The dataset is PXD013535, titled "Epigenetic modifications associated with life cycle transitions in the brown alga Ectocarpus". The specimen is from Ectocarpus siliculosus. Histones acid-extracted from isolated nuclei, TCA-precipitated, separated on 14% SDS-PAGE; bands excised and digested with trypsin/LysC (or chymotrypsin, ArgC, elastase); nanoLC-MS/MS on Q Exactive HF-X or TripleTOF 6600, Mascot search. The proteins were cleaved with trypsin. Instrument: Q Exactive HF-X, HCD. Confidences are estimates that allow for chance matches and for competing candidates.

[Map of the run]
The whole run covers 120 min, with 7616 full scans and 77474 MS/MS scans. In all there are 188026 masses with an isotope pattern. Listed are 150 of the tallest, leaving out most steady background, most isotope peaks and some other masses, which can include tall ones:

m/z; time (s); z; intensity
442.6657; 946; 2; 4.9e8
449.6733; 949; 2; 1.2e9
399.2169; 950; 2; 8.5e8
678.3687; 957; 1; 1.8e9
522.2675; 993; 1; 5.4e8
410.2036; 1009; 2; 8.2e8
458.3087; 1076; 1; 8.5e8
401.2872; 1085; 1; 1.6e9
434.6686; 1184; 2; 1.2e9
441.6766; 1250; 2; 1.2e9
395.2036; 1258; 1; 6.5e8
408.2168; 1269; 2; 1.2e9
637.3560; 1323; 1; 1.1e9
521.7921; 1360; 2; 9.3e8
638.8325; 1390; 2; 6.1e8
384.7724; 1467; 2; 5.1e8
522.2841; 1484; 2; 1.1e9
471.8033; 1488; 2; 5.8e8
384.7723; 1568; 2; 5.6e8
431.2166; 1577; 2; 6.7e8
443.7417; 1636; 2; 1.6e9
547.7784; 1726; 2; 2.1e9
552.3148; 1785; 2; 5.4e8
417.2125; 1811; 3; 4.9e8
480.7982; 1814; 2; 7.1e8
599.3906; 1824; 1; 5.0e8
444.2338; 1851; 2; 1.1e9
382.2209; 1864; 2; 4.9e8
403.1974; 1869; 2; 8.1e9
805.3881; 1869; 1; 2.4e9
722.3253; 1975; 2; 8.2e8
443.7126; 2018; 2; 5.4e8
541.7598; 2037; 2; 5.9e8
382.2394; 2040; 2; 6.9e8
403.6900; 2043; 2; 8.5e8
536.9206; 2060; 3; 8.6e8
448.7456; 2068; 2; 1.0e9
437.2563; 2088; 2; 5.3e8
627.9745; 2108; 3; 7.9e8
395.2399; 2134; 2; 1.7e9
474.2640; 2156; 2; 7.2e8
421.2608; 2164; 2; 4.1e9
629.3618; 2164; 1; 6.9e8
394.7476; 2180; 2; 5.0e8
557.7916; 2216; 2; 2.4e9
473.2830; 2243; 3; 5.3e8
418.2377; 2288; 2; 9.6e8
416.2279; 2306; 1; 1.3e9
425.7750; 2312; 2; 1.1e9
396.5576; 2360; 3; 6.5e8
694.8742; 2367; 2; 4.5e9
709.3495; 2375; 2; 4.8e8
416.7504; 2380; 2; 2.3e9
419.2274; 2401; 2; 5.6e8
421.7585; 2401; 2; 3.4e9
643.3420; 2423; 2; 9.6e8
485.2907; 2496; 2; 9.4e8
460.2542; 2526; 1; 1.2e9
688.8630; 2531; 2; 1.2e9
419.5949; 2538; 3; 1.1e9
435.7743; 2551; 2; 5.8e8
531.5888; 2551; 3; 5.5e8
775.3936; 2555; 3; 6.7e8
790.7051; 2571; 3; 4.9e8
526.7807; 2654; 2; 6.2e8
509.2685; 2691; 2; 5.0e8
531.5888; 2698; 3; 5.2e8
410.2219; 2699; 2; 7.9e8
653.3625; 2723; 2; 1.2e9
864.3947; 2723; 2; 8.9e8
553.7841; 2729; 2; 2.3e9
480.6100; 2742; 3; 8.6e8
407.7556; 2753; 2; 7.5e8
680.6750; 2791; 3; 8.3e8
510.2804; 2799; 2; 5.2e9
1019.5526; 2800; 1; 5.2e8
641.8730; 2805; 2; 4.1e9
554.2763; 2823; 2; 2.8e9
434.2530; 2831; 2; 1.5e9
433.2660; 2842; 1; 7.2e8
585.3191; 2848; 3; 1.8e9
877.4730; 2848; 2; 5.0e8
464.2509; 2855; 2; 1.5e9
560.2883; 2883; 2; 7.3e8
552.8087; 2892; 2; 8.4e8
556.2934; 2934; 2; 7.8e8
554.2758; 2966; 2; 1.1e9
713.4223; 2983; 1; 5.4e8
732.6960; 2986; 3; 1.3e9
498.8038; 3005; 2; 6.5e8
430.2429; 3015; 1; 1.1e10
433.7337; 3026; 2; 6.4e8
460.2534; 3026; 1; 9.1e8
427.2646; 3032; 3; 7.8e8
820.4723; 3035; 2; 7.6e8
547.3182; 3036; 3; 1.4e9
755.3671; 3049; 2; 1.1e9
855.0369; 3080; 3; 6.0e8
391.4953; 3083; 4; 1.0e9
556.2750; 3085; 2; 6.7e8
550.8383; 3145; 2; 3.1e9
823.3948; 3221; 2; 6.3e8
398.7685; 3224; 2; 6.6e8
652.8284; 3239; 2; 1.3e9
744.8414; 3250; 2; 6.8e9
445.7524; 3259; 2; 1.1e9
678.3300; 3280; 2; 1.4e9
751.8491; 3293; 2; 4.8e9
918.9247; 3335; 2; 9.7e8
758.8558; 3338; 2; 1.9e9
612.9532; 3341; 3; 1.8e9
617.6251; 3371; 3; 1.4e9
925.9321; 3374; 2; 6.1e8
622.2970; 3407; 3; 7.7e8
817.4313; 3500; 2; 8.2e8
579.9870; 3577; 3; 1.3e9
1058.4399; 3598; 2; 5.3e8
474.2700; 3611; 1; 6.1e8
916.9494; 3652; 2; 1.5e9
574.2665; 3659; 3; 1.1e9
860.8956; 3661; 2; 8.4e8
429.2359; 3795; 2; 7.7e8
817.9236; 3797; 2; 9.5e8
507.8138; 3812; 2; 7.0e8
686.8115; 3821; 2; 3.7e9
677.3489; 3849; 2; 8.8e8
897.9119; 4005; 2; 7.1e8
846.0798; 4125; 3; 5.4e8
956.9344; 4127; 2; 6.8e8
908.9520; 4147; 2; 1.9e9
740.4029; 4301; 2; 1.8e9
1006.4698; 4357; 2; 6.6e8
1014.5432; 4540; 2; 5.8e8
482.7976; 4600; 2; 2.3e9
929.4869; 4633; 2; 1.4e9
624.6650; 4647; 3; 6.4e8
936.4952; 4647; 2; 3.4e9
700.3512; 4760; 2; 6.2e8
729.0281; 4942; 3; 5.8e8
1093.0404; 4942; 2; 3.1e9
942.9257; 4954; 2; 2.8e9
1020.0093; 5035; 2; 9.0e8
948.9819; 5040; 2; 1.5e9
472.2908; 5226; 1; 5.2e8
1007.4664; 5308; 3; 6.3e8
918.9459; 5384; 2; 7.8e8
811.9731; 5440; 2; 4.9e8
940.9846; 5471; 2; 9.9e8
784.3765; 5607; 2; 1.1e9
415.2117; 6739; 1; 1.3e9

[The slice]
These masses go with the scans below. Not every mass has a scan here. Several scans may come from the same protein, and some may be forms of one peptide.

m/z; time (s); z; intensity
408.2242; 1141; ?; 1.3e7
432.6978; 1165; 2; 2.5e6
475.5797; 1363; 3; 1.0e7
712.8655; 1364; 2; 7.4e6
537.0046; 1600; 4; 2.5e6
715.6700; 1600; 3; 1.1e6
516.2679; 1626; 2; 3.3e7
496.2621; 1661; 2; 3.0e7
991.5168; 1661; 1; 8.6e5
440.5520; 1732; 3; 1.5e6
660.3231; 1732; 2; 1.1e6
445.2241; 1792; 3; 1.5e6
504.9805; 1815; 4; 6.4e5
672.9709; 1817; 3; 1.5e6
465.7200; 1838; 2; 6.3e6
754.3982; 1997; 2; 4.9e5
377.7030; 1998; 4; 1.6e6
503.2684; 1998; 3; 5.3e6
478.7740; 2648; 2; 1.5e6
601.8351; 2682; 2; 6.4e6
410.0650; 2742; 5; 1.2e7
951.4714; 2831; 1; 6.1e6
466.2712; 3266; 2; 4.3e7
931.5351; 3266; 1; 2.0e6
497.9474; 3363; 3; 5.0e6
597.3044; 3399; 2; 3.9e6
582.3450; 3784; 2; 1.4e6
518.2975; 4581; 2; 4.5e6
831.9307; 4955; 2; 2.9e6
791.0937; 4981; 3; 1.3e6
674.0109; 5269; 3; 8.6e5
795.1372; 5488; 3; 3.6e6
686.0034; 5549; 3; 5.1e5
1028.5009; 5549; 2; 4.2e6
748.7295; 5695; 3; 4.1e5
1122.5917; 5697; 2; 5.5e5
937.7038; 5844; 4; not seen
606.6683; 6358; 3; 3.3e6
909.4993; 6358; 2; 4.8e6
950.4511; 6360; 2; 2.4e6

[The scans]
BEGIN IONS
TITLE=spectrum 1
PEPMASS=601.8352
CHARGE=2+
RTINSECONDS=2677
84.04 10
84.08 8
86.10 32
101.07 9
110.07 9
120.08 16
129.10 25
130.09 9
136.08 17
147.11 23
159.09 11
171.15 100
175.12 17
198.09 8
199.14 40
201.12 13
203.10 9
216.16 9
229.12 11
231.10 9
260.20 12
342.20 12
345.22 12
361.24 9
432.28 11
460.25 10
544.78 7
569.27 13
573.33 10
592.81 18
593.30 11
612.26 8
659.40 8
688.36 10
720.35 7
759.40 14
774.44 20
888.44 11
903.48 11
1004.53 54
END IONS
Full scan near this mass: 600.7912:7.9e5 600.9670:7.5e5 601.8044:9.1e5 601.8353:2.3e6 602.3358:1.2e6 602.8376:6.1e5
Interpretation: VVTEDNLATIK, 0.99
Source protein: threonine synthase (TS, D8LN21)
Identified fragments:
m/z 84.04: imm(E-H2O)
m/z 84.08: imm(K-NH3)
m/z 86.10: imm(L/I)
m/z 129.10: y1-H2O
m/z 130.09: y1-NH3
m/z 147.11: y1
m/z 171.15: a2
m/z 199.14: b2
m/z 201.12: internal-VT
m/z 203.10: internal-TE-CO
m/z 231.10: internal-TE
m/z 260.20: y2
m/z 361.24: y3
m/z 432.28: y4
m/z 659.40: y6
m/z 774.44: y7
m/z 903.48: y8
m/z 1004.53: y9

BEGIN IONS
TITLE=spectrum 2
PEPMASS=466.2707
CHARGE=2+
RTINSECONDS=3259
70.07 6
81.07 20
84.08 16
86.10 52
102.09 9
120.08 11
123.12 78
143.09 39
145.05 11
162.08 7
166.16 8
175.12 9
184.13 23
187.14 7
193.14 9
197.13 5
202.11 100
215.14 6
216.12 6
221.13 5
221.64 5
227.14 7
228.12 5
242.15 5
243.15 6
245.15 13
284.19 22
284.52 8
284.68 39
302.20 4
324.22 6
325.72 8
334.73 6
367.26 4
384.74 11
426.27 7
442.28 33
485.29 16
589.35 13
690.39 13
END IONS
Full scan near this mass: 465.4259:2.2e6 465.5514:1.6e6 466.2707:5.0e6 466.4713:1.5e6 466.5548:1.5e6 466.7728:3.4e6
Interpretation: AGLTFPVAR, 0.98
Source protein: Histone H2A (Esi_0014_0160, D8LEZ8)
Identified fragments:
m/z 70.07: imm(P)
m/z 86.10: imm(L/I)
m/z 120.08: imm(F)
m/z 175.12: y1
m/z 221.64: y4^2
m/z 242.15: b3
m/z 442.28: y4
m/z 589.35: y5
m/z 690.39: y6

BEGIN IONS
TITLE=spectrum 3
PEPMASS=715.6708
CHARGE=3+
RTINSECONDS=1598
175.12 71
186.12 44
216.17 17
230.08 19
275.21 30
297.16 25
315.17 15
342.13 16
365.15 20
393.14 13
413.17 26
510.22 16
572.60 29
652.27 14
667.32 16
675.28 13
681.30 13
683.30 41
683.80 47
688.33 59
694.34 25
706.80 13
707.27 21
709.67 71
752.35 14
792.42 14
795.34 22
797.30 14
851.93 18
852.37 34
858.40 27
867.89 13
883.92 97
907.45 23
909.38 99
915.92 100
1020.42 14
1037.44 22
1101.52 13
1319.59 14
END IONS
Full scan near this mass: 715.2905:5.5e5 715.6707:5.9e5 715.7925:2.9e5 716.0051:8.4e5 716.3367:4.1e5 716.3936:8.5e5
Interpretation: EGKPEDAVAM(ox)GHDAGM(ox)ELKK, 0.90
Source protein: hydroxymethylbilane synthase (PBGD, D7FMY2)
Identified fragments:
m/z 275.21: y2
m/z 297.16: b3-H2O
m/z 315.17: b3
m/z 342.13: internal-PED
m/z 413.17: internal-PEDA
m/z 694.34: precursor-CH4SO^3
m/z 709.67: precursor-H2O^3
m/z 792.42: y7
m/z 858.40: y16-H2O^2
m/z 883.92: y17-CH4SO^2
m/z 907.45: y8
m/z 915.92: y17^2
m/z 1101.52: y10
m/z 1319.59: y12

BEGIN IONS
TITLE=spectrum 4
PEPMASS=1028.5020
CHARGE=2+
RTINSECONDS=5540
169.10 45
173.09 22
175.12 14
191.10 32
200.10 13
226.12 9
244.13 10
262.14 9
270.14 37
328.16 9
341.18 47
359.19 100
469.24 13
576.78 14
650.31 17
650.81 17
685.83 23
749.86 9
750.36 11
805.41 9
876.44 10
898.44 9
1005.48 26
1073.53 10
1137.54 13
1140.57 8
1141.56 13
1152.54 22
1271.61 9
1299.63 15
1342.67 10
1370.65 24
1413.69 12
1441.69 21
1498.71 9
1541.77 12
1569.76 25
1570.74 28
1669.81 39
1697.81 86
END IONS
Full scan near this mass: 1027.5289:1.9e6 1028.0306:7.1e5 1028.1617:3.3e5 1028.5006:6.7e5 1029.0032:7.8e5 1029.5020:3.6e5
Interpretation: RAGPEFFAEFFAAGAQPATA, 0.99
Source protein: hydroxymethylbilane synthase (PBGD, D7FMY2)
Identified fragments:
m/z 169.10: internal-PA
m/z 173.09: y2-H2O
m/z 191.10: y2
m/z 200.10: internal-AQ
m/z 226.12: internal-QP
m/z 244.13: y3-H2O
m/z 262.14: y3
m/z 270.14: internal-PAT
m/z 328.16: internal-AGAQ
m/z 341.18: y4-H2O
m/z 359.19: y4
m/z 469.24: y5-H2O
m/z 576.78: b10^2
m/z 650.31: b11^2
m/z 650.81: b11^2 13C
m/z 685.83: b12^2
m/z 749.86: b14^2
m/z 750.36: b14^2 13C
m/z 805.41: b7
m/z 876.44: b8
m/z 1005.48: b9
m/z 1152.54: b10
m/z 1299.63: b11
m/z 1370.65: b12
m/z 1413.69: a13
m/z 1441.69: b13
m/z 1498.71: b14
m/z 1569.76: b15
m/z 1669.81: a16
m/z 1697.81: b16

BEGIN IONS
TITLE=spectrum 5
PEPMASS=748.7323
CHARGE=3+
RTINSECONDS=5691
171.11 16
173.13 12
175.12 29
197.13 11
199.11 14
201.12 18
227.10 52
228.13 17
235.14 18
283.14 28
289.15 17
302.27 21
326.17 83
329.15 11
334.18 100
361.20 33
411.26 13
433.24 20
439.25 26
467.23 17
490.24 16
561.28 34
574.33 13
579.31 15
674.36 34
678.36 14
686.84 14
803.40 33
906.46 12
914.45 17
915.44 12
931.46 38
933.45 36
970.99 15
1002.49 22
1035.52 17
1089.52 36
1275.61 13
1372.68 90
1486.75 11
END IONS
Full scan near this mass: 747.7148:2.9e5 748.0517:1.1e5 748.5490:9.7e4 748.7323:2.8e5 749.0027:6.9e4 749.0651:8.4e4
Interpretation: GLYVPEVLPSVSAQELAEWR as its M+1 isotope, 0.99
Source protein: threonine synthase (TS, D8LN21)
Identified fragments:
m/z 171.11: b2
m/z 175.12: y1
m/z 197.13: internal-VP
m/z 199.11: internal-PE-CO
m/z 227.10: internal-PE
m/z 326.17: internal-VPE
m/z 334.18: b3
m/z 361.20: y2
m/z 433.24: b4
m/z 439.25: internal-PEVL
m/z 490.24: y3
m/z 561.28: y4
m/z 674.36: y5
m/z 686.84: y12^2
m/z 803.40: y6
m/z 931.46: y7
m/z 1002.49: y8
m/z 1089.52: y9
m/z 1275.61: y11
m/z 1372.68: y12

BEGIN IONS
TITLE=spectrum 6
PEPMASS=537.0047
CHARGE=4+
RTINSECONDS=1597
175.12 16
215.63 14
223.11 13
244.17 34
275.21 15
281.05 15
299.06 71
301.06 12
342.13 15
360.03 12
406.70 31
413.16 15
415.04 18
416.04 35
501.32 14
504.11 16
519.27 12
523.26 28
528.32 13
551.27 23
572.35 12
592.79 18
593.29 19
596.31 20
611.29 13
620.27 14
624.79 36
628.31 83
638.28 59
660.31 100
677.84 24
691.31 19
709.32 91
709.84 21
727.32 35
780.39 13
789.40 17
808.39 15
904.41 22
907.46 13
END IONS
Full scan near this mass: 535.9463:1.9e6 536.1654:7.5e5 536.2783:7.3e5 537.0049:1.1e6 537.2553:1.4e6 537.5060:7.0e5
Interpretation: EGKPEDAVAM(ox)GHDAGM(ox)ELKK, 0.90
Source protein: hydroxymethylbilane synthase (PBGD, D7FMY2)
Identified fragments:
m/z 275.21: y2
m/z 342.13: internal-PED
m/z 413.16: internal-PEDA
m/z 519.27: y10-CH4SO^2
m/z 523.26: b5-H2O
m/z 551.27: y10^2
m/z 592.79: y11-CH4SO^2
m/z 593.29: y11-CH4SO^2 13C
m/z 624.79: y11^2
m/z 628.31: y12-CH4SO^2
m/z 638.28: b6-H2O
m/z 660.31: y12^2
m/z 677.84: y13-CH4SO^2
m/z 709.32: b7-H2O
m/z 709.84: y13^2
m/z 727.32: b7
m/z 808.39: b8-H2O
m/z 907.46: y8

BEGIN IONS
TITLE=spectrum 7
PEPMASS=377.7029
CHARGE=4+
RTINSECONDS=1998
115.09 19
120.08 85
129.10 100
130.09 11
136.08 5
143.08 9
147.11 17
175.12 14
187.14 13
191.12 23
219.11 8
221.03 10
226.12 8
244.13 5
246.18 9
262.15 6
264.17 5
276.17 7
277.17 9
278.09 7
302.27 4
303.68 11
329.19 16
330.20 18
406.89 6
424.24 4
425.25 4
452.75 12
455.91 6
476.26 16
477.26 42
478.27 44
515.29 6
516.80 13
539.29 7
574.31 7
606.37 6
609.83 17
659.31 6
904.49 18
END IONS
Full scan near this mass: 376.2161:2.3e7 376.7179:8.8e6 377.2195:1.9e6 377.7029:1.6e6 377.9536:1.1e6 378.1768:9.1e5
Interpretation: AAFADKPFREEVK, 0.99
Source protein: threonine synthase (TS, D8LN21)
Identified fragments:
m/z 115.09: a2
m/z 120.08: imm(F)
m/z 129.10: y1-H2O
m/z 130.09: y1-NH3
m/z 143.08: b2
m/z 147.11: y1
m/z 246.18: y2
m/z 406.89: y10^3
m/z 452.75: y7^2
m/z 455.91: y11^3
m/z 516.80: y8^2
m/z 574.31: y9^2
m/z 609.83: y10^2
m/z 659.31: internal-PFREE
m/z 904.49: y7

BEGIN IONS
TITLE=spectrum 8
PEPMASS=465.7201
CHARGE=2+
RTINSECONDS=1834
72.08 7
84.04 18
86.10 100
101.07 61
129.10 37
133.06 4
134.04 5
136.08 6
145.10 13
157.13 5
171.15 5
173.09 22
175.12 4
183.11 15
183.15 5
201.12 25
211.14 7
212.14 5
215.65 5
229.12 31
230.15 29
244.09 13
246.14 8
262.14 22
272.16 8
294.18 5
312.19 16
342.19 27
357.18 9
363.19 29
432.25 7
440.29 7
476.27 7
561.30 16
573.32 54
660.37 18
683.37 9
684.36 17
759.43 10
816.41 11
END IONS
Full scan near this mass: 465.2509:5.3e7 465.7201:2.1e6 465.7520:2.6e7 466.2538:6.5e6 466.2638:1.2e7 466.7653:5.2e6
Interpretation: no reliable match

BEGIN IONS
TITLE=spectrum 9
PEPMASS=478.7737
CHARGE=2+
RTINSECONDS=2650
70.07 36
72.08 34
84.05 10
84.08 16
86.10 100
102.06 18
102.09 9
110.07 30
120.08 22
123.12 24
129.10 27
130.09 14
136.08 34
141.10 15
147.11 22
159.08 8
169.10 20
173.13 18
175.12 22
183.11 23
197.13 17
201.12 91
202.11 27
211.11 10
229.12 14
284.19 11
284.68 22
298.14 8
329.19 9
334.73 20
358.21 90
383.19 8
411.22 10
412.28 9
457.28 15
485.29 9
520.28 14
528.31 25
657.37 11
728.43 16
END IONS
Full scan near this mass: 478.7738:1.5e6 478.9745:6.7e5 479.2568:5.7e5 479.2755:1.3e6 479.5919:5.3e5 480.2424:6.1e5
Interpretation: EVSLAVPGGK, 0.99
Source protein: Uncharacterized protein (Esi_0003_0117, D7FVY9)
Identified fragments:
m/z 70.07: imm(P)
m/z 72.08: imm(V)
m/z 84.05: imm(E-H2O)
m/z 84.08: imm(K-NH3)
m/z 86.10: imm(L/I)
m/z 102.06: a1
m/z 129.10: y1-H2O
m/z 130.09: y1-NH3
m/z 147.11: y1
m/z 197.13: internal-VP
m/z 201.12: a2
m/z 211.11: b2-H2O
m/z 229.12: b2
m/z 298.14: b3-H2O
m/z 358.21: y4
m/z 411.22: b4-H2O
m/z 457.28: y5
m/z 528.31: y6
m/z 728.43: y8

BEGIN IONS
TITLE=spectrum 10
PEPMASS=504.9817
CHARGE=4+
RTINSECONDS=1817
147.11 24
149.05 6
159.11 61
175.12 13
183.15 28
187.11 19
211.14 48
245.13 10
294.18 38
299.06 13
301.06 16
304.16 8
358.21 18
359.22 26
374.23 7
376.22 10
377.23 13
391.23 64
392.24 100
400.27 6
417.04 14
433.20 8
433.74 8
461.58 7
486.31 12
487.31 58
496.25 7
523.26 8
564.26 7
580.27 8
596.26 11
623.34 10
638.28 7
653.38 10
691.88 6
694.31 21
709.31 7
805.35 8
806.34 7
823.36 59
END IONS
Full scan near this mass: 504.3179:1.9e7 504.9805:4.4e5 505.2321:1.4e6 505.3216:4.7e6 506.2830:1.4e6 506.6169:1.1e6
Interpretation: EGKPEDAVAM(ox)GHDAGM(ox)ELK, 0.60
Source protein: hydroxymethylbilane synthase (PBGD, D7FMY2), if the peptide is right
Identified fragments:
m/z 147.11: y1
m/z 523.26: b5-H2O
m/z 564.26: y11-CH4SO^2
m/z 596.26: y11^2
m/z 638.28: b6-H2O
m/z 709.31: b7-H2O
m/z 806.34: b16-NH3^2

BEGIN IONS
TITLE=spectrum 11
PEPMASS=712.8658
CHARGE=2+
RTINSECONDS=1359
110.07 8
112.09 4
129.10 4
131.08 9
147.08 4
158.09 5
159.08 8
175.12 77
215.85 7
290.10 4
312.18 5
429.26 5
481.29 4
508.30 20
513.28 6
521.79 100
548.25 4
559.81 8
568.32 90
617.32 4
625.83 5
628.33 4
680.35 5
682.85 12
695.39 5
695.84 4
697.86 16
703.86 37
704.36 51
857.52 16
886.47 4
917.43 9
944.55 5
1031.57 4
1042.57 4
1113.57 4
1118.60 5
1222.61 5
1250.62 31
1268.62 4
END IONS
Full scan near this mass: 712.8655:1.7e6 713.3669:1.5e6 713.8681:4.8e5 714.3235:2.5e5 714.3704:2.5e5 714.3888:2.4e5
Interpretation: SSDSSSPLRPVHR, 0.99
Source protein: Histone H2A (Esi_0014_0160, D8LEZ8)
Identified fragments:
m/z 110.07: imm(H)
m/z 112.09: imm(R-NH3)
m/z 147.08: a2
m/z 158.09: y1-NH3
m/z 175.12: y1
m/z 290.10: b3
m/z 312.18: y2
m/z 429.26: y7-NH3^2
m/z 481.29: y8^2
m/z 508.30: y4
m/z 559.81: y10-NH3^2
m/z 568.32: y10^2
m/z 617.32: y11-NH3^2
m/z 703.86: precursor-H2O^2
m/z 704.36: precursor-NH3^2
m/z 857.52: y7-NH3
m/z 917.43: b9
m/z 944.55: y8-NH3
m/z 1031.57: y9-NH3
m/z 1222.61: a12
m/z 1250.62: b12

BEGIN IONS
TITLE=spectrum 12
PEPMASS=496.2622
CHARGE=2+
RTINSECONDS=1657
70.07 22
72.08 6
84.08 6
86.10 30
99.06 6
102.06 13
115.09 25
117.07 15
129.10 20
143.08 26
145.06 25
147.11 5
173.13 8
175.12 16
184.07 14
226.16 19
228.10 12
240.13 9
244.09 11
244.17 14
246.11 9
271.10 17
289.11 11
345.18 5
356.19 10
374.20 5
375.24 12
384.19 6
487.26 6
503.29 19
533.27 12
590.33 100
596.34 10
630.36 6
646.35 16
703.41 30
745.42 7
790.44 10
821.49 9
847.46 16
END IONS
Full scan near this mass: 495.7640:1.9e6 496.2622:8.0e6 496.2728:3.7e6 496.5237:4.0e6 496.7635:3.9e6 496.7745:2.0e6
Interpretation: GSGSISQSLR, 0.99
Source protein: Histone H2A (Esi_0014_0160, D8LEZ8)
Identified fragments:
m/z 86.10: imm(L/I)
m/z 117.07: a2
m/z 145.06: b2
m/z 175.12: y1
m/z 184.07: b3-H2O
m/z 271.10: b4-H2O
m/z 289.11: b4
m/z 345.18: internal-SGSI
m/z 375.24: y3
m/z 384.19: b5-H2O
m/z 487.26: precursor-H2O^2
m/z 503.29: y4
m/z 590.33: y5
m/z 703.41: y6
m/z 790.44: y7
m/z 847.46: y8

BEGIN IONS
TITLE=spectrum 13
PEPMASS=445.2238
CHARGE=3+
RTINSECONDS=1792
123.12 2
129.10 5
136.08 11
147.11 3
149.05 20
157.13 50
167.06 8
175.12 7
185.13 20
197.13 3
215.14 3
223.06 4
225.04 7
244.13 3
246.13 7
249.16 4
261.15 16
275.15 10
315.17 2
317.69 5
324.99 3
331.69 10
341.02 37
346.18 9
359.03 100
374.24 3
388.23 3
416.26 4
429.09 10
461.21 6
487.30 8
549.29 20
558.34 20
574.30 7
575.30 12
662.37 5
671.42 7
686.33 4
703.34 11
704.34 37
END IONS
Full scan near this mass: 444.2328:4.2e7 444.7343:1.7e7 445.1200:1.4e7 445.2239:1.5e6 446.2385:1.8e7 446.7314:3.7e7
Interpretation: none found

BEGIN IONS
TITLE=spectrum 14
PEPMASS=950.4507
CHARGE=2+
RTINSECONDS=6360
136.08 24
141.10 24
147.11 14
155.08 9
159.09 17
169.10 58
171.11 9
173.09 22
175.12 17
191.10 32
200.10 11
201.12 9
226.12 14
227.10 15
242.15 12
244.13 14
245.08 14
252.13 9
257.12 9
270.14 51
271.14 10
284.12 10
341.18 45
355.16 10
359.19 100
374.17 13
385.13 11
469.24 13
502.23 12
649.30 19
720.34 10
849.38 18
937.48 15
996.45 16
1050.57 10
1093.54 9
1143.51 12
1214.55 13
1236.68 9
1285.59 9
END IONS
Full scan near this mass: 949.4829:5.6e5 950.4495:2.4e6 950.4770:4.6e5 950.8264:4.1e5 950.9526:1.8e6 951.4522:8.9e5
Relative to scan 4, this peptide measures about 156.10 Da lighter. Recurring here: that scan's y2 and y4. Moved by the same mass: scan 4's b7 to 649.30 (b6 here), b8 to 720.34 (b7 here), b9 to 849.38 (b8 here), b10 to 996.45 (b9 here), b11 to 1143.51 (b10 here).
Interpretation: AGPEFFAEFFAAGAQPATA, 0.99
Source protein: hydroxymethylbilane synthase (PBGD, D7FMY2)
Identified fragments:
m/z 141.10: internal-PA-CO
m/z 155.08: internal-GP
m/z 169.10: internal-PA
m/z 173.09: y2-H2O
m/z 191.10: y2
m/z 200.10: internal-AQ
m/z 226.12: b3
m/z 227.10: internal-PE
m/z 244.13: y3-H2O
m/z 252.13: internal-PAT-H2O
m/z 257.12: internal-GAQ
m/z 270.14: internal-PAT
m/z 284.12: internal-GPE
m/z 341.18: y4-H2O
m/z 355.16: b4
m/z 359.19: y4
m/z 374.17: internal-PEF
m/z 469.24: y5-H2O
m/z 502.23: b5
m/z 649.30: b6
m/z 720.34: b7
m/z 849.38: b8
m/z 996.45: b9
m/z 1143.51: b10
m/z 1214.55: b11
m/z 1285.59: b12

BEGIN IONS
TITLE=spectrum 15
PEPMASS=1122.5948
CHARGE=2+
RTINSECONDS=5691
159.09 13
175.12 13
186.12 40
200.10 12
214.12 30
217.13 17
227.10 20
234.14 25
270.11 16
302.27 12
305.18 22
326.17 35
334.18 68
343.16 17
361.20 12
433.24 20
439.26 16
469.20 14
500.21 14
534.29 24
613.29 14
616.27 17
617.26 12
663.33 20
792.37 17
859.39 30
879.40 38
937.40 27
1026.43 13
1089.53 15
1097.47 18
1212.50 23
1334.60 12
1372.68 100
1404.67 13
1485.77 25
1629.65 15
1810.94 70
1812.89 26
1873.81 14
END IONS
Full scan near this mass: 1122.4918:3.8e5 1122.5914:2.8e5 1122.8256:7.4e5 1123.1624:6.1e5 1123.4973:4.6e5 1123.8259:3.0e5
Interpretation: GLYVPEVLPSVSAQELAEWR as its M+1 isotope, 0.90
Source protein: threonine synthase (TS, D8LN21)
Identified fragments:
m/z 159.09: imm(W)
m/z 175.12: y1
m/z 326.17: internal-VPE
m/z 334.18: b3
m/z 361.20: y2
m/z 433.24: b4
m/z 439.26: internal-PEVL
m/z 1089.53: y9
m/z 1372.68: y12
m/z 1485.77: y13
m/z 1810.94: y16

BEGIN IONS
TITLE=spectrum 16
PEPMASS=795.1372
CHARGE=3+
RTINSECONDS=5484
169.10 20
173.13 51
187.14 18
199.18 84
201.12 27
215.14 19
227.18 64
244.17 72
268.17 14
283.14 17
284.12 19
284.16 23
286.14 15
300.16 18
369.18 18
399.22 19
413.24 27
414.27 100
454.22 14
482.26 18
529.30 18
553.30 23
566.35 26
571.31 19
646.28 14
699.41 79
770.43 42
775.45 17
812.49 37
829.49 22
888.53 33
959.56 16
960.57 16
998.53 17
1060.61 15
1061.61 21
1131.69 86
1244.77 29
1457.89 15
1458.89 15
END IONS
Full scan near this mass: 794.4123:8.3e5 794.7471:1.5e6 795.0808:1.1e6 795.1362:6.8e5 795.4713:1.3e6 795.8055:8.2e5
Interpretation: LLADVTIAEGGVLPNIHSILLPK, 0.90
Source protein: Histone H2A (Esi_0014_0160, D8LEZ8)
Identified fragments:
m/z 199.18: a2
m/z 227.18: b2
m/z 244.17: y2
m/z 286.14: internal-ADV
m/z 300.16: internal-LAD
m/z 413.24: b4
m/z 566.35: y10^2
m/z 829.49: y16^2
m/z 1131.69: y10
m/z 1244.77: y11
m/z 1457.89: y14
m/z 1458.89: y14 13C
Probably mixed in: TSLTSVSPGESFQTFLGIDPAVK (3+, m/z 794.41): y4 414.27, y5 529.30, y7 699.41, y8 812.49, y9 959.56, y10 1060.61

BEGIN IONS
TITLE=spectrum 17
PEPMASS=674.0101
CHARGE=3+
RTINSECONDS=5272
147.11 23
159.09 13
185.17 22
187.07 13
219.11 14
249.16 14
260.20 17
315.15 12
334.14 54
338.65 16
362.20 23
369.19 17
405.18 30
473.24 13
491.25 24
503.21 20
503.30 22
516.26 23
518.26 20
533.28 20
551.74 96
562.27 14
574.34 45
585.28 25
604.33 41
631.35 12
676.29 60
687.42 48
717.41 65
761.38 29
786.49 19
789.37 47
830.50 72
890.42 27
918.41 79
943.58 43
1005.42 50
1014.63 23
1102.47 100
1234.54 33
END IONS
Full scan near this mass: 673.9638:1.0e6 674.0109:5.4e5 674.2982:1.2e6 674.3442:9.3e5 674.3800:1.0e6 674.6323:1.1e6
Interpretation: YLFHLSGDDGEVLAGWLK, 0.90
Source protein: threonine synthase (TS, D8LN21)
Identified fragments:
m/z 147.11: y1
m/z 159.09: imm(W)
m/z 249.16: a2
m/z 260.20: y2
m/z 503.30: y4
m/z 574.34: y5
m/z 687.42: y6
m/z 786.49: y7
m/z 1234.54: b11
Probably mixed in: ADFALLLLESGAK (2+, m/z 674.38): b2 187.07, b3 334.14, y4 362.20, b4 405.18, y5 491.25, b5 518.26, y6 604.33, b6 631.35, y7 717.41, y8 830.50, y9 943.58, y10 1014.63

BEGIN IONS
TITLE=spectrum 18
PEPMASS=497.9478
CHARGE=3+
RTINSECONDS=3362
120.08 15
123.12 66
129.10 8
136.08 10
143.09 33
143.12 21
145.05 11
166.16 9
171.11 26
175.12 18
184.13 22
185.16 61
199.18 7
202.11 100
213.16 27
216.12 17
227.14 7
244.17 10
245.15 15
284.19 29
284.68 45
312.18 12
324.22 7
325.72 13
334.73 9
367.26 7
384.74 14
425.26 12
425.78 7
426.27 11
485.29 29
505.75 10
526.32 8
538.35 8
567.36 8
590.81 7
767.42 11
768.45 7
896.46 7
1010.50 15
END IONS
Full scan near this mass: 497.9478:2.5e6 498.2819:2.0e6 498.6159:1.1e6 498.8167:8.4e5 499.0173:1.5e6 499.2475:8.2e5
Interpretation: LVVAVNENDILHR, 0.99
Source protein: threonine synthase (TS, D8LN21)
Identified fragments:
m/z 175.12: y1
m/z 185.16: a2
m/z 213.16: b2
m/z 312.18: y2
m/z 425.26: y3
m/z 505.75: y8^2
m/z 538.35: y4
m/z 590.81: y10^2
m/z 767.42: y6
m/z 896.46: y7
m/z 1010.50: y8

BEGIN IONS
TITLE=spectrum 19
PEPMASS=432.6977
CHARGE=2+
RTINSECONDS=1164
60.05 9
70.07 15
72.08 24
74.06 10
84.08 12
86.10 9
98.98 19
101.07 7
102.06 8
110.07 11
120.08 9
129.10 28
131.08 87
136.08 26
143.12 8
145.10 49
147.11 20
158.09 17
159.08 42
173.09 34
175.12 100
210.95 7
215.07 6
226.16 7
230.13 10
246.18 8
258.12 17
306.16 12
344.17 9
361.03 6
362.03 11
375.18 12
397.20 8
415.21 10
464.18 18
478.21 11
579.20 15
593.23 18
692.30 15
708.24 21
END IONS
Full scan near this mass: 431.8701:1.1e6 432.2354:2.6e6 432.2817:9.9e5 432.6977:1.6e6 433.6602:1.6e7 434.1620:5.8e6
Interpretation: TAVDC(pam)ER, 0.75
Source protein: hydroxymethylbilane synthase (PBGD, D7FMY2), if the peptide is right
Identified fragments:
m/z 72.08: imm(V)
m/z 74.06: a1
m/z 102.06: imm(E)
m/z 145.10: a2
m/z 158.09: y1-NH3
m/z 173.09: b2
m/z 175.12: y1
m/z 478.21: y3
m/z 593.23: y4
m/z 692.30: y5

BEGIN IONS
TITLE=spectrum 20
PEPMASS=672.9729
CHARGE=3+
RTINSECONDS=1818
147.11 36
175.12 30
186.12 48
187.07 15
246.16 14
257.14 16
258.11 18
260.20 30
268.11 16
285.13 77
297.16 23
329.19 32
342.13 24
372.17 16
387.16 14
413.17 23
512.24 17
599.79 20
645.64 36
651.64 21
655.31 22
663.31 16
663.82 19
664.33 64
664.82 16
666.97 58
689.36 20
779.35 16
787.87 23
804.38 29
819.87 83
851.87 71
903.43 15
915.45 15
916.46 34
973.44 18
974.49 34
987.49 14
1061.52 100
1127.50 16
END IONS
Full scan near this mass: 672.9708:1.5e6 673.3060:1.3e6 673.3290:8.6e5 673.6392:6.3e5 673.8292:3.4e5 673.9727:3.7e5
Relative to scan 3, this peptide measures about 128.09 Da lighter. Moved by the same mass: that scan's b3 to 187.07 (b2 here), y2 to 147.11 (y1 here), y7 to 664.33 (y6 here), y8 to 779.35 (y7 here), y10 to 973.44 (y9 here).
Interpretation: EGKPEDAVAM(ox)GHDAGM(ox)ELK, 0.90
Source protein: hydroxymethylbilane synthase (PBGD, D7FMY2)
Identified fragments:
m/z 147.11: y1
m/z 187.07: b2
m/z 260.20: y2
m/z 297.16: y5^2
m/z 342.13: internal-PED
m/z 413.17: internal-PEDA
m/z 651.64: precursor-CH4SO^3
m/z 664.33: y6
m/z 666.97: precursor-H2O^3
m/z 779.35: y7
m/z 819.87: y16-CH4SO^2
m/z 851.87: y16^2
m/z 973.44: y9
Probably mixed in: FHSAVDGSAVEAR (2+, m/z 673.33): y1 175.12, y2 246.16, b2 285.13, b3 372.17, y7 689.36, y8 804.38, y10 974.49, y11 1061.52

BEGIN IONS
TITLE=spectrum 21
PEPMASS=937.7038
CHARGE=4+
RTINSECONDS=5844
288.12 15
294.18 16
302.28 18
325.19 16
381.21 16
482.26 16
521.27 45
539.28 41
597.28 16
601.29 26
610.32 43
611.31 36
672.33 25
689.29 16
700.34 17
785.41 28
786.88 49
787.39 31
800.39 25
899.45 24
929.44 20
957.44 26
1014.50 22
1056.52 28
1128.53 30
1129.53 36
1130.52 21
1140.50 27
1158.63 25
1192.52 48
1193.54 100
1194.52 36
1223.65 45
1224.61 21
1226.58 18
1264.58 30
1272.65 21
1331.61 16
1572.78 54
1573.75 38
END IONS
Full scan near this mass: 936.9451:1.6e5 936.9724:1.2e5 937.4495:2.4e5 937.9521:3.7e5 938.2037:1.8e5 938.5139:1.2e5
Interpretation: VSEALEAAGEPLEEGSGLSYSVPTGNFGDVLAGYYAK, 0.90
Source protein: threonine synthase (TS, D8LN21)
Identified fragments:
m/z 288.12: internal-SEA
m/z 381.21: y3
m/z 482.26: b5-H2O
m/z 601.29: y5
m/z 672.33: y6
m/z 700.34: b7
m/z 785.41: y7
m/z 786.88: y15^2
m/z 957.44: b10
m/z 1056.52: y10
m/z 1226.58: y24^2
m/z 1572.78: y15

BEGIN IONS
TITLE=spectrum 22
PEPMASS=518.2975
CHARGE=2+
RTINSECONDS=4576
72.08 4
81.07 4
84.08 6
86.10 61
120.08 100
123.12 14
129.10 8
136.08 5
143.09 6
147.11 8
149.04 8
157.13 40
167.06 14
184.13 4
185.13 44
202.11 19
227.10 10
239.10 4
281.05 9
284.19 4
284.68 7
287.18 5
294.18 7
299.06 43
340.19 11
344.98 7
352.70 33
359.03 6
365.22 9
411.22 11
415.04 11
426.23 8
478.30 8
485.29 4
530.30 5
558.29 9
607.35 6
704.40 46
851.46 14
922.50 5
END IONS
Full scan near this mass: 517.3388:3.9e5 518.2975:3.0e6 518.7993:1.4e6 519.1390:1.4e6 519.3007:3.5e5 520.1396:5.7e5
Interpretation: LAFPELAFK, 0.99
Source protein: threonine synthase (TS, D8LN21)
Identified fragments:
m/z 84.08: imm(K-NH3)
m/z 86.10: imm(L/I)
m/z 120.08: imm(F)
m/z 129.10: y1-H2O
m/z 147.11: y1
m/z 157.13: a2
m/z 185.13: b2
m/z 227.10: internal-PE
m/z 294.18: y2
m/z 340.19: internal-PEL
m/z 352.70: y6^2
m/z 365.22: y3
m/z 411.22: internal-PELA
m/z 426.23: y7^2
m/z 478.30: y4
m/z 530.30: a5
m/z 558.29: b5
m/z 607.35: y5
m/z 704.40: y6
m/z 851.46: y7
m/z 922.50: y8

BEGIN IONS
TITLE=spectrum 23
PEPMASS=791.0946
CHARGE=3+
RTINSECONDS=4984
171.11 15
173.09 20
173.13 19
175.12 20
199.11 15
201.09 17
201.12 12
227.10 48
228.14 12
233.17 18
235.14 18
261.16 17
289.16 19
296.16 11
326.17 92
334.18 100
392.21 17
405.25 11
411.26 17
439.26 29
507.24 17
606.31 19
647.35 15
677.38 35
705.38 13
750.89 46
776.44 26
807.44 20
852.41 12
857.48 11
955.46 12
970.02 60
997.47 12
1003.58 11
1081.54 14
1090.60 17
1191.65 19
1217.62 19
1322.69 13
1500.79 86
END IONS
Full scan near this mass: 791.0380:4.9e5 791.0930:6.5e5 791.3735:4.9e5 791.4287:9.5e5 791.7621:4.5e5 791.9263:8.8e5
Interpretation: GLYVPEVLPSVSAQELAEWRK, 0.90
Source protein: threonine synthase (TS, D8LN21)
Identified fragments:
m/z 171.11: b2
m/z 326.17: internal-VPE
m/z 334.18: b3
m/z 439.26: internal-PEVL
m/z 750.89: y13^2
m/z 807.44: y14^2
m/z 970.02: y17^2
m/z 1217.62: y10
m/z 1500.79: y13
Probably mixed in: LFMTSNLVGGFIQR (2+, m/z 791.92): y1 175.12, b2 261.16, y7 776.44, y9 1003.58, y10 1090.60, y11 1191.65, y12 1322.69

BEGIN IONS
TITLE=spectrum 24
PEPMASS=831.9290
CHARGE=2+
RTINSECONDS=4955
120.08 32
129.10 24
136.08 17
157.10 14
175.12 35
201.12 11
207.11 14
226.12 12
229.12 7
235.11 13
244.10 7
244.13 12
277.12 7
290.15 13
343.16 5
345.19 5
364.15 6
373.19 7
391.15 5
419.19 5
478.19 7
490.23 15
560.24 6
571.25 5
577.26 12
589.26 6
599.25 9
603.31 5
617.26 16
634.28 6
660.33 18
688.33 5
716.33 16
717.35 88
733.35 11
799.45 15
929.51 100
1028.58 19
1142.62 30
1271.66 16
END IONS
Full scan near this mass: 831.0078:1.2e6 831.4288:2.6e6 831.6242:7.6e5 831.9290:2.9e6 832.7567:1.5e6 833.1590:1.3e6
Interpretation: GVSFENVVLGGLAEDR as its M+1 isotope, 0.99
Source protein: threonine synthase (TS, D8LN21)
Identified fragments:
m/z 120.08: imm(F)
m/z 129.10: a2
m/z 157.10: b2
m/z 175.12: y1
m/z 207.11: internal-SF-CO
m/z 226.12: b3-H2O
m/z 235.11: internal-SF
m/z 244.10: internal-EN
m/z 244.13: b3
m/z 277.12: internal-FE
m/z 290.15: y2
m/z 343.16: internal-ENV
m/z 364.15: internal-SFE
m/z 373.19: b4-H2O
m/z 419.19: y3
m/z 478.19: internal-SFEN
m/z 490.23: y4
m/z 603.31: y5
m/z 617.26: b6-NH3
m/z 634.28: b6
m/z 660.33: y6
m/z 716.33: b7-NH3
m/z 717.35: y7
m/z 733.35: b7
m/z 929.51: y9
m/z 1028.58: y10
m/z 1142.62: y11
m/z 1271.66: y12

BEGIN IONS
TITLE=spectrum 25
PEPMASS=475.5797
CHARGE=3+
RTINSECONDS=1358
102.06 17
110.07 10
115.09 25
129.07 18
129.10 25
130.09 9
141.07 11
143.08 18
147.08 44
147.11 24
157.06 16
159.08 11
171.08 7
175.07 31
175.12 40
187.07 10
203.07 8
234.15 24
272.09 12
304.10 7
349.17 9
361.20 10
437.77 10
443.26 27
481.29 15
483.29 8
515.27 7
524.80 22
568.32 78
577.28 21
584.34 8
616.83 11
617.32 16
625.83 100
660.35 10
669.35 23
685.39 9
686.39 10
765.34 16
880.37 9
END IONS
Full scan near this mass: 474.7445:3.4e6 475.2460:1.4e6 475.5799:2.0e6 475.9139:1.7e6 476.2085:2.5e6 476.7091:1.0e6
Same neutral mass as scan 11, at another charge and at about the same time. Shared peaks include scan 11's y1, y8^2 and y10^2.
Interpretation: SSDSSSPLRPVHR, 0.99
Source protein: Histone H2A (Esi_0014_0160, D8LEZ8)
Identified fragments:
m/z 110.07: imm(H)
m/z 147.08: a2
m/z 157.06: b2-H2O
m/z 175.07: b2
m/z 175.12: y1
m/z 203.07: internal-SD
m/z 272.09: b3-H2O
m/z 437.77: y7^2
m/z 481.29: y8^2
m/z 524.80: y9^2
m/z 568.32: y10^2
m/z 616.83: y11-H2O^2
m/z 617.32: y11-NH3^2
m/z 625.83: y11^2
m/z 660.35: y12-H2O^2
m/z 669.35: y12^2

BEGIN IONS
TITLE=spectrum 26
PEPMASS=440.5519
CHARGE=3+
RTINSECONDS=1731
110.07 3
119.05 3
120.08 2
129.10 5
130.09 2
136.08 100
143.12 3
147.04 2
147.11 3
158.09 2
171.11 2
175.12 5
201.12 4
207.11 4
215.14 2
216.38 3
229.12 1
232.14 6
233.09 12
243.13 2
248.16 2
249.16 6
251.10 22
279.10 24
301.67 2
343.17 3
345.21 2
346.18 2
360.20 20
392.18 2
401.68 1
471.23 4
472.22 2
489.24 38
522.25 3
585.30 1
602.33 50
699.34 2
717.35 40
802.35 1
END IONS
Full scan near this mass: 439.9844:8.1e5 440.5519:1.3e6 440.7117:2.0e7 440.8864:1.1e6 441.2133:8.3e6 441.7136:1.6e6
Interpretation: YLAGLC(cam)HQETK, 0.99
Source protein: hydroxymethylbilane synthase (PBGD, D7FMY2)
Identified fragments:
m/z 110.07: imm(H)
m/z 129.10: y1-H2O
m/z 130.09: y1-NH3
m/z 136.08: imm(Y)
m/z 147.11: y1
m/z 248.16: y2
m/z 249.16: a2
m/z 401.68: y6^2
m/z 472.22: b8^2
m/z 522.25: y9^2
m/z 802.35: y6
Probably mixed in: YDIEQGR (2+, m/z 440.71): y1 175.12, y2 232.14, b2 279.10, y3 360.20, b3 392.18, y4 489.24, y5 602.33, y6 717.35

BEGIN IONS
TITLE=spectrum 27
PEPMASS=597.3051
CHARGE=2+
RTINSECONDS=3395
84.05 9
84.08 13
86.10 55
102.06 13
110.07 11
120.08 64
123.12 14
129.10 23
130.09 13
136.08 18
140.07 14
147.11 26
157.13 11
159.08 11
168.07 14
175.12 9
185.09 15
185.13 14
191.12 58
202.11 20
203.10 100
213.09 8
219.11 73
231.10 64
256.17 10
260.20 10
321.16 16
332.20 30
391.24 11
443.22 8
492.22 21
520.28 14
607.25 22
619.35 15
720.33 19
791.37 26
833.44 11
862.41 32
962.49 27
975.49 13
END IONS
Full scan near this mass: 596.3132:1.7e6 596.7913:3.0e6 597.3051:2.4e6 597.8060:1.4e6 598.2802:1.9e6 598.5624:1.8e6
Interpretation: AFLAALDGNC(pam)K, 0.90
Source protein: hydroxymethylbilane synthase (PBGD, D7FMY2)
Identified fragments:
m/z 84.08: imm(K-NH3)
m/z 86.10: imm(L/I)
m/z 120.08: imm(F)
m/z 129.10: y1-H2O
m/z 130.09: y1-NH3
m/z 147.11: y1
m/z 157.13: internal-LA-CO
m/z 185.13: internal-LA
m/z 191.12: a2
m/z 219.11: b2
m/z 256.17: internal-LAA
m/z 321.16: y2
m/z 332.20: b3
m/z 492.22: y4
m/z 607.25: y5
m/z 720.33: y6
m/z 791.37: y7
m/z 862.41: y8
m/z 975.49: y9

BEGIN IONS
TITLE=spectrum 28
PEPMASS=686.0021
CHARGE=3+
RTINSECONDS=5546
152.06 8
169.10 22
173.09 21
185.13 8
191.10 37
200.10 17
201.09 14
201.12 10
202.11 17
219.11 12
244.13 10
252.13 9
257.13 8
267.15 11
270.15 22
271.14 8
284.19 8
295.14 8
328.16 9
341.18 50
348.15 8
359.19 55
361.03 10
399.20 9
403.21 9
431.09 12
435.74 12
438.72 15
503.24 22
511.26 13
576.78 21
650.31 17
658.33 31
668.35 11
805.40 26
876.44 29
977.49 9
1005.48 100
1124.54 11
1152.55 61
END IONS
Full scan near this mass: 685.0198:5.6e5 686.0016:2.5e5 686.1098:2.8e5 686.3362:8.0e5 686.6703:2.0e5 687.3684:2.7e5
The same neutral mass as scan 4, at another charge and at about the same time. The peaks in common include scan 4's b7, b8, b9, b10, b10^2, b11^2, y2 and y4.
Interpretation: RAGPEFFAEFFAAGAQPATA, 0.90
Source protein: hydroxymethylbilane synthase (PBGD, D7FMY2)
Identified fragments:
m/z 169.10: internal-PA
m/z 173.09: y2-H2O
m/z 191.10: y2
m/z 200.10: internal-AQ
m/z 201.09: internal-AE
m/z 219.11: internal-FA
m/z 244.13: y3-H2O
m/z 252.13: internal-PAT-H2O
m/z 257.13: internal-GAQ
m/z 267.15: internal-FF-CO
m/z 270.15: internal-PAT
m/z 271.14: internal-AAGA
m/z 295.14: internal-FF
m/z 328.16: internal-AGAQ
m/z 341.18: y4-H2O
m/z 348.15: internal-FAE
m/z 359.19: y4
m/z 403.21: b7^2
m/z 438.72: b8^2
m/z 503.24: b9^2
m/z 511.26: b5
m/z 576.78: b10^2
m/z 650.31: b11^2
m/z 658.33: b6
m/z 805.40: b7
m/z 876.44: b8
m/z 977.49: a9
m/z 1005.48: b9
m/z 1152.55: b10

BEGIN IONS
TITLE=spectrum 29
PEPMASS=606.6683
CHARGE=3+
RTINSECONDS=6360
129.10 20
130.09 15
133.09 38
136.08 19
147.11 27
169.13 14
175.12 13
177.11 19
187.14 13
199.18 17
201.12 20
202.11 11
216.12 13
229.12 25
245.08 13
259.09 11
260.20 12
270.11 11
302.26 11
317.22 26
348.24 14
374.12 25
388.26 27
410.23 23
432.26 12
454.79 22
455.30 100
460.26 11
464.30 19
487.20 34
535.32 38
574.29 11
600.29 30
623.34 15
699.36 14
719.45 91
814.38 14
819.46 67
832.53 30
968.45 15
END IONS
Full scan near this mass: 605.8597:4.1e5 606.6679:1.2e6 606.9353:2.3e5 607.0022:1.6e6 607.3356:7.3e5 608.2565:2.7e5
Interpretation: LDEEIVDATLLAFAGLK, 0.99
Source protein: hydroxymethylbilane synthase (PBGD, D7FMY2)
Identified fragments:
m/z 129.10: y1-H2O
m/z 130.09: y1-NH3
m/z 147.11: y1
m/z 201.12: a2
m/z 229.12: b2
m/z 245.08: internal-DE
m/z 259.09: internal-EE
m/z 260.20: y2
m/z 317.22: y3
m/z 374.12: internal-DEE
m/z 388.26: y4
m/z 487.20: b4
m/z 535.32: y5
m/z 600.29: b5
m/z 699.36: b6
m/z 719.45: y7
m/z 814.38: b7
m/z 832.53: y8
m/z 968.45: b9-H2O

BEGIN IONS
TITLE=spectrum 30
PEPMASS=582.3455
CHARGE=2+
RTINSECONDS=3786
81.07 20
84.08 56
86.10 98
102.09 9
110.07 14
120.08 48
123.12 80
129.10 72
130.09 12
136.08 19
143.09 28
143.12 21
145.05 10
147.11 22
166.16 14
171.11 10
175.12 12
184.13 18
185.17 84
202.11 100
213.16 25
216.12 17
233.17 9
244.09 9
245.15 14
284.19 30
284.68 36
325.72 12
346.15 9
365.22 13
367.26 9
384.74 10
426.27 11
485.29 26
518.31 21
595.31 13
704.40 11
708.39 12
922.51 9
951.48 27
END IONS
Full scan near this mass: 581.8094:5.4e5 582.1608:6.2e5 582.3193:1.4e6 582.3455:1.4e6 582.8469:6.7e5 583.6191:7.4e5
Relative to scan 22, this peptide measures about 128.10 Da heavier. Shared peaks include that scan's y1, y3, y6 and y8.
Interpretation: KLAFPELAFK, 0.90
Source protein: threonine synthase (TS, D8LN21)
Identified fragments:
m/z 84.08: imm(K-NH3)
m/z 86.10: imm(L/I)
m/z 120.08: imm(F)
m/z 129.10: y1-H2O
m/z 130.09: y1-NH3
m/z 147.11: y1
m/z 365.22: y3
m/z 704.40: y6
m/z 922.51: y8

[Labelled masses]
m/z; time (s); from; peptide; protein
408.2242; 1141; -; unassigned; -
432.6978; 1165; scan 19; TAVDC(pam)ER (uncertain); PBGD, if the peptide is right
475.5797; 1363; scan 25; SSDSSSPLRPVHR; Histone H2A (D8LEZ8)
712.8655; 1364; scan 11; SSDSSSPLRPVHR; Histone H2A (D8LEZ8)
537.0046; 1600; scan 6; EGKPEDAVAM(ox)GHDAGM(ox)ELKK; PBGD
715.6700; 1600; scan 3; EGKPEDAVAM(ox)GHDAGM(ox)ELKK; PBGD
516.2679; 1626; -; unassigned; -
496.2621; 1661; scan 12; GSGSISQSLR; Histone H2A (D8LEZ8)
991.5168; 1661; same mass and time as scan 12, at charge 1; GSGSISQSLR; Histone H2A (D8LEZ8)
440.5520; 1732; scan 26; YLAGLC(cam)HQETK; PBGD
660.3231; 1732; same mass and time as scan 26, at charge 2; YLAGLC(cam)HQETK; PBGD
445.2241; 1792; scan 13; unassigned; -
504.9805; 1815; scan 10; EGKPEDAVAM(ox)GHDAGM(ox)ELK (uncertain); PBGD, if the peptide is right
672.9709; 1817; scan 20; EGKPEDAVAM(ox)GHDAGM(ox)ELK; PBGD
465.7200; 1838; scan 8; unassigned; -
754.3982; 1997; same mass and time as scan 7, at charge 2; AAFADKPFREEVK; threonine synthase (D8LN21)
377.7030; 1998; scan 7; AAFADKPFREEVK; threonine synthase (D8LN21)
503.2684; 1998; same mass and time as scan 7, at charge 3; AAFADKPFREEVK; threonine synthase (D8LN21)
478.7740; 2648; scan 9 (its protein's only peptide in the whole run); EVSLAVPGGK; Uncharacterized protein (D7FVY9) (rests on one peptide)
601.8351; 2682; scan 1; VVTEDNLATIK; threonine synthase (D8LN21)
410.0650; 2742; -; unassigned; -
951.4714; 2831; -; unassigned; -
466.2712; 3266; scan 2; AGLTFPVAR; Histone H2A (D8LEZ8)
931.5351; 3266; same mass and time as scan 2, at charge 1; AGLTFPVAR; Histone H2A (D8LEZ8)
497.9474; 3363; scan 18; LVVAVNENDILHR; threonine synthase (D8LN21)
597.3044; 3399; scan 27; AFLAALDGNC(pam)K; PBGD
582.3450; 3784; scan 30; KLAFPELAFK; threonine synthase (D8LN21)
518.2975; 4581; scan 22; LAFPELAFK; threonine synthase (D8LN21)
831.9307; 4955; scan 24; GVSFENVVLGGLAEDR as its M+1 isotope; threonine synthase (D8LN21)
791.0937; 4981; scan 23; GLYVPEVLPSVSAQELAEWRK; threonine synthase (D8LN21)
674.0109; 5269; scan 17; YLFHLSGDDGEVLAGWLK; threonine synthase (D8LN21)
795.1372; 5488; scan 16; LLADVTIAEGGVLPNIHSILLPK; Histone H2A (D8LEZ8)
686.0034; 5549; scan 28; RAGPEFFAEFFAAGAQPATA; PBGD
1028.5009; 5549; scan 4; RAGPEFFAEFFAAGAQPATA; PBGD
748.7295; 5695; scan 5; GLYVPEVLPSVSAQELAEWR as its M+1 isotope; threonine synthase (D8LN21)
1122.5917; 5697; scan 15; GLYVPEVLPSVSAQELAEWR as its M+1 isotope; threonine synthase (D8LN21)
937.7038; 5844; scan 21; VSEALEAAGEPLEEGSGLSYSVPTGNFGDVLAGYYAK; threonine synthase (D8LN21)
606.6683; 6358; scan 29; LDEEIVDATLLAFAGLK; PBGD
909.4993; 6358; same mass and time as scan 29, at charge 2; LDEEIVDATLLAFAGLK; PBGD
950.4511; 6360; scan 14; AGPEFFAEFFAAGAQPATA; PBGD

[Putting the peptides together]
- Scans 1, 5, 7, 15, 17, 18, 21, 22, 23, 24 and 30: 10 peptides of threonine synthase (TS, D8LN21). These scans cover residues 26-71, 222-234, 260-296, 305-317, 348-365 and 392-402 of its 492 residues.
- Scans 2, 11, 12, 16 and 25: 4 peptides of Histone H2A (Esi_0014_0160, D8LEZ8). These scans cover residues 18-30, 47-65 and 132-154 of its 166 residues.
- Scans 3, 4, 6, 14, 20, 26, 27, 28 and 29: 7 peptides of hydroxymethylbilane synthase (PBGD, D7FMY2). These scans cover residues 216-232, 272-282, 290-300 and 334-373 of its 373 residues. Scans 10 and 19 may belong here too.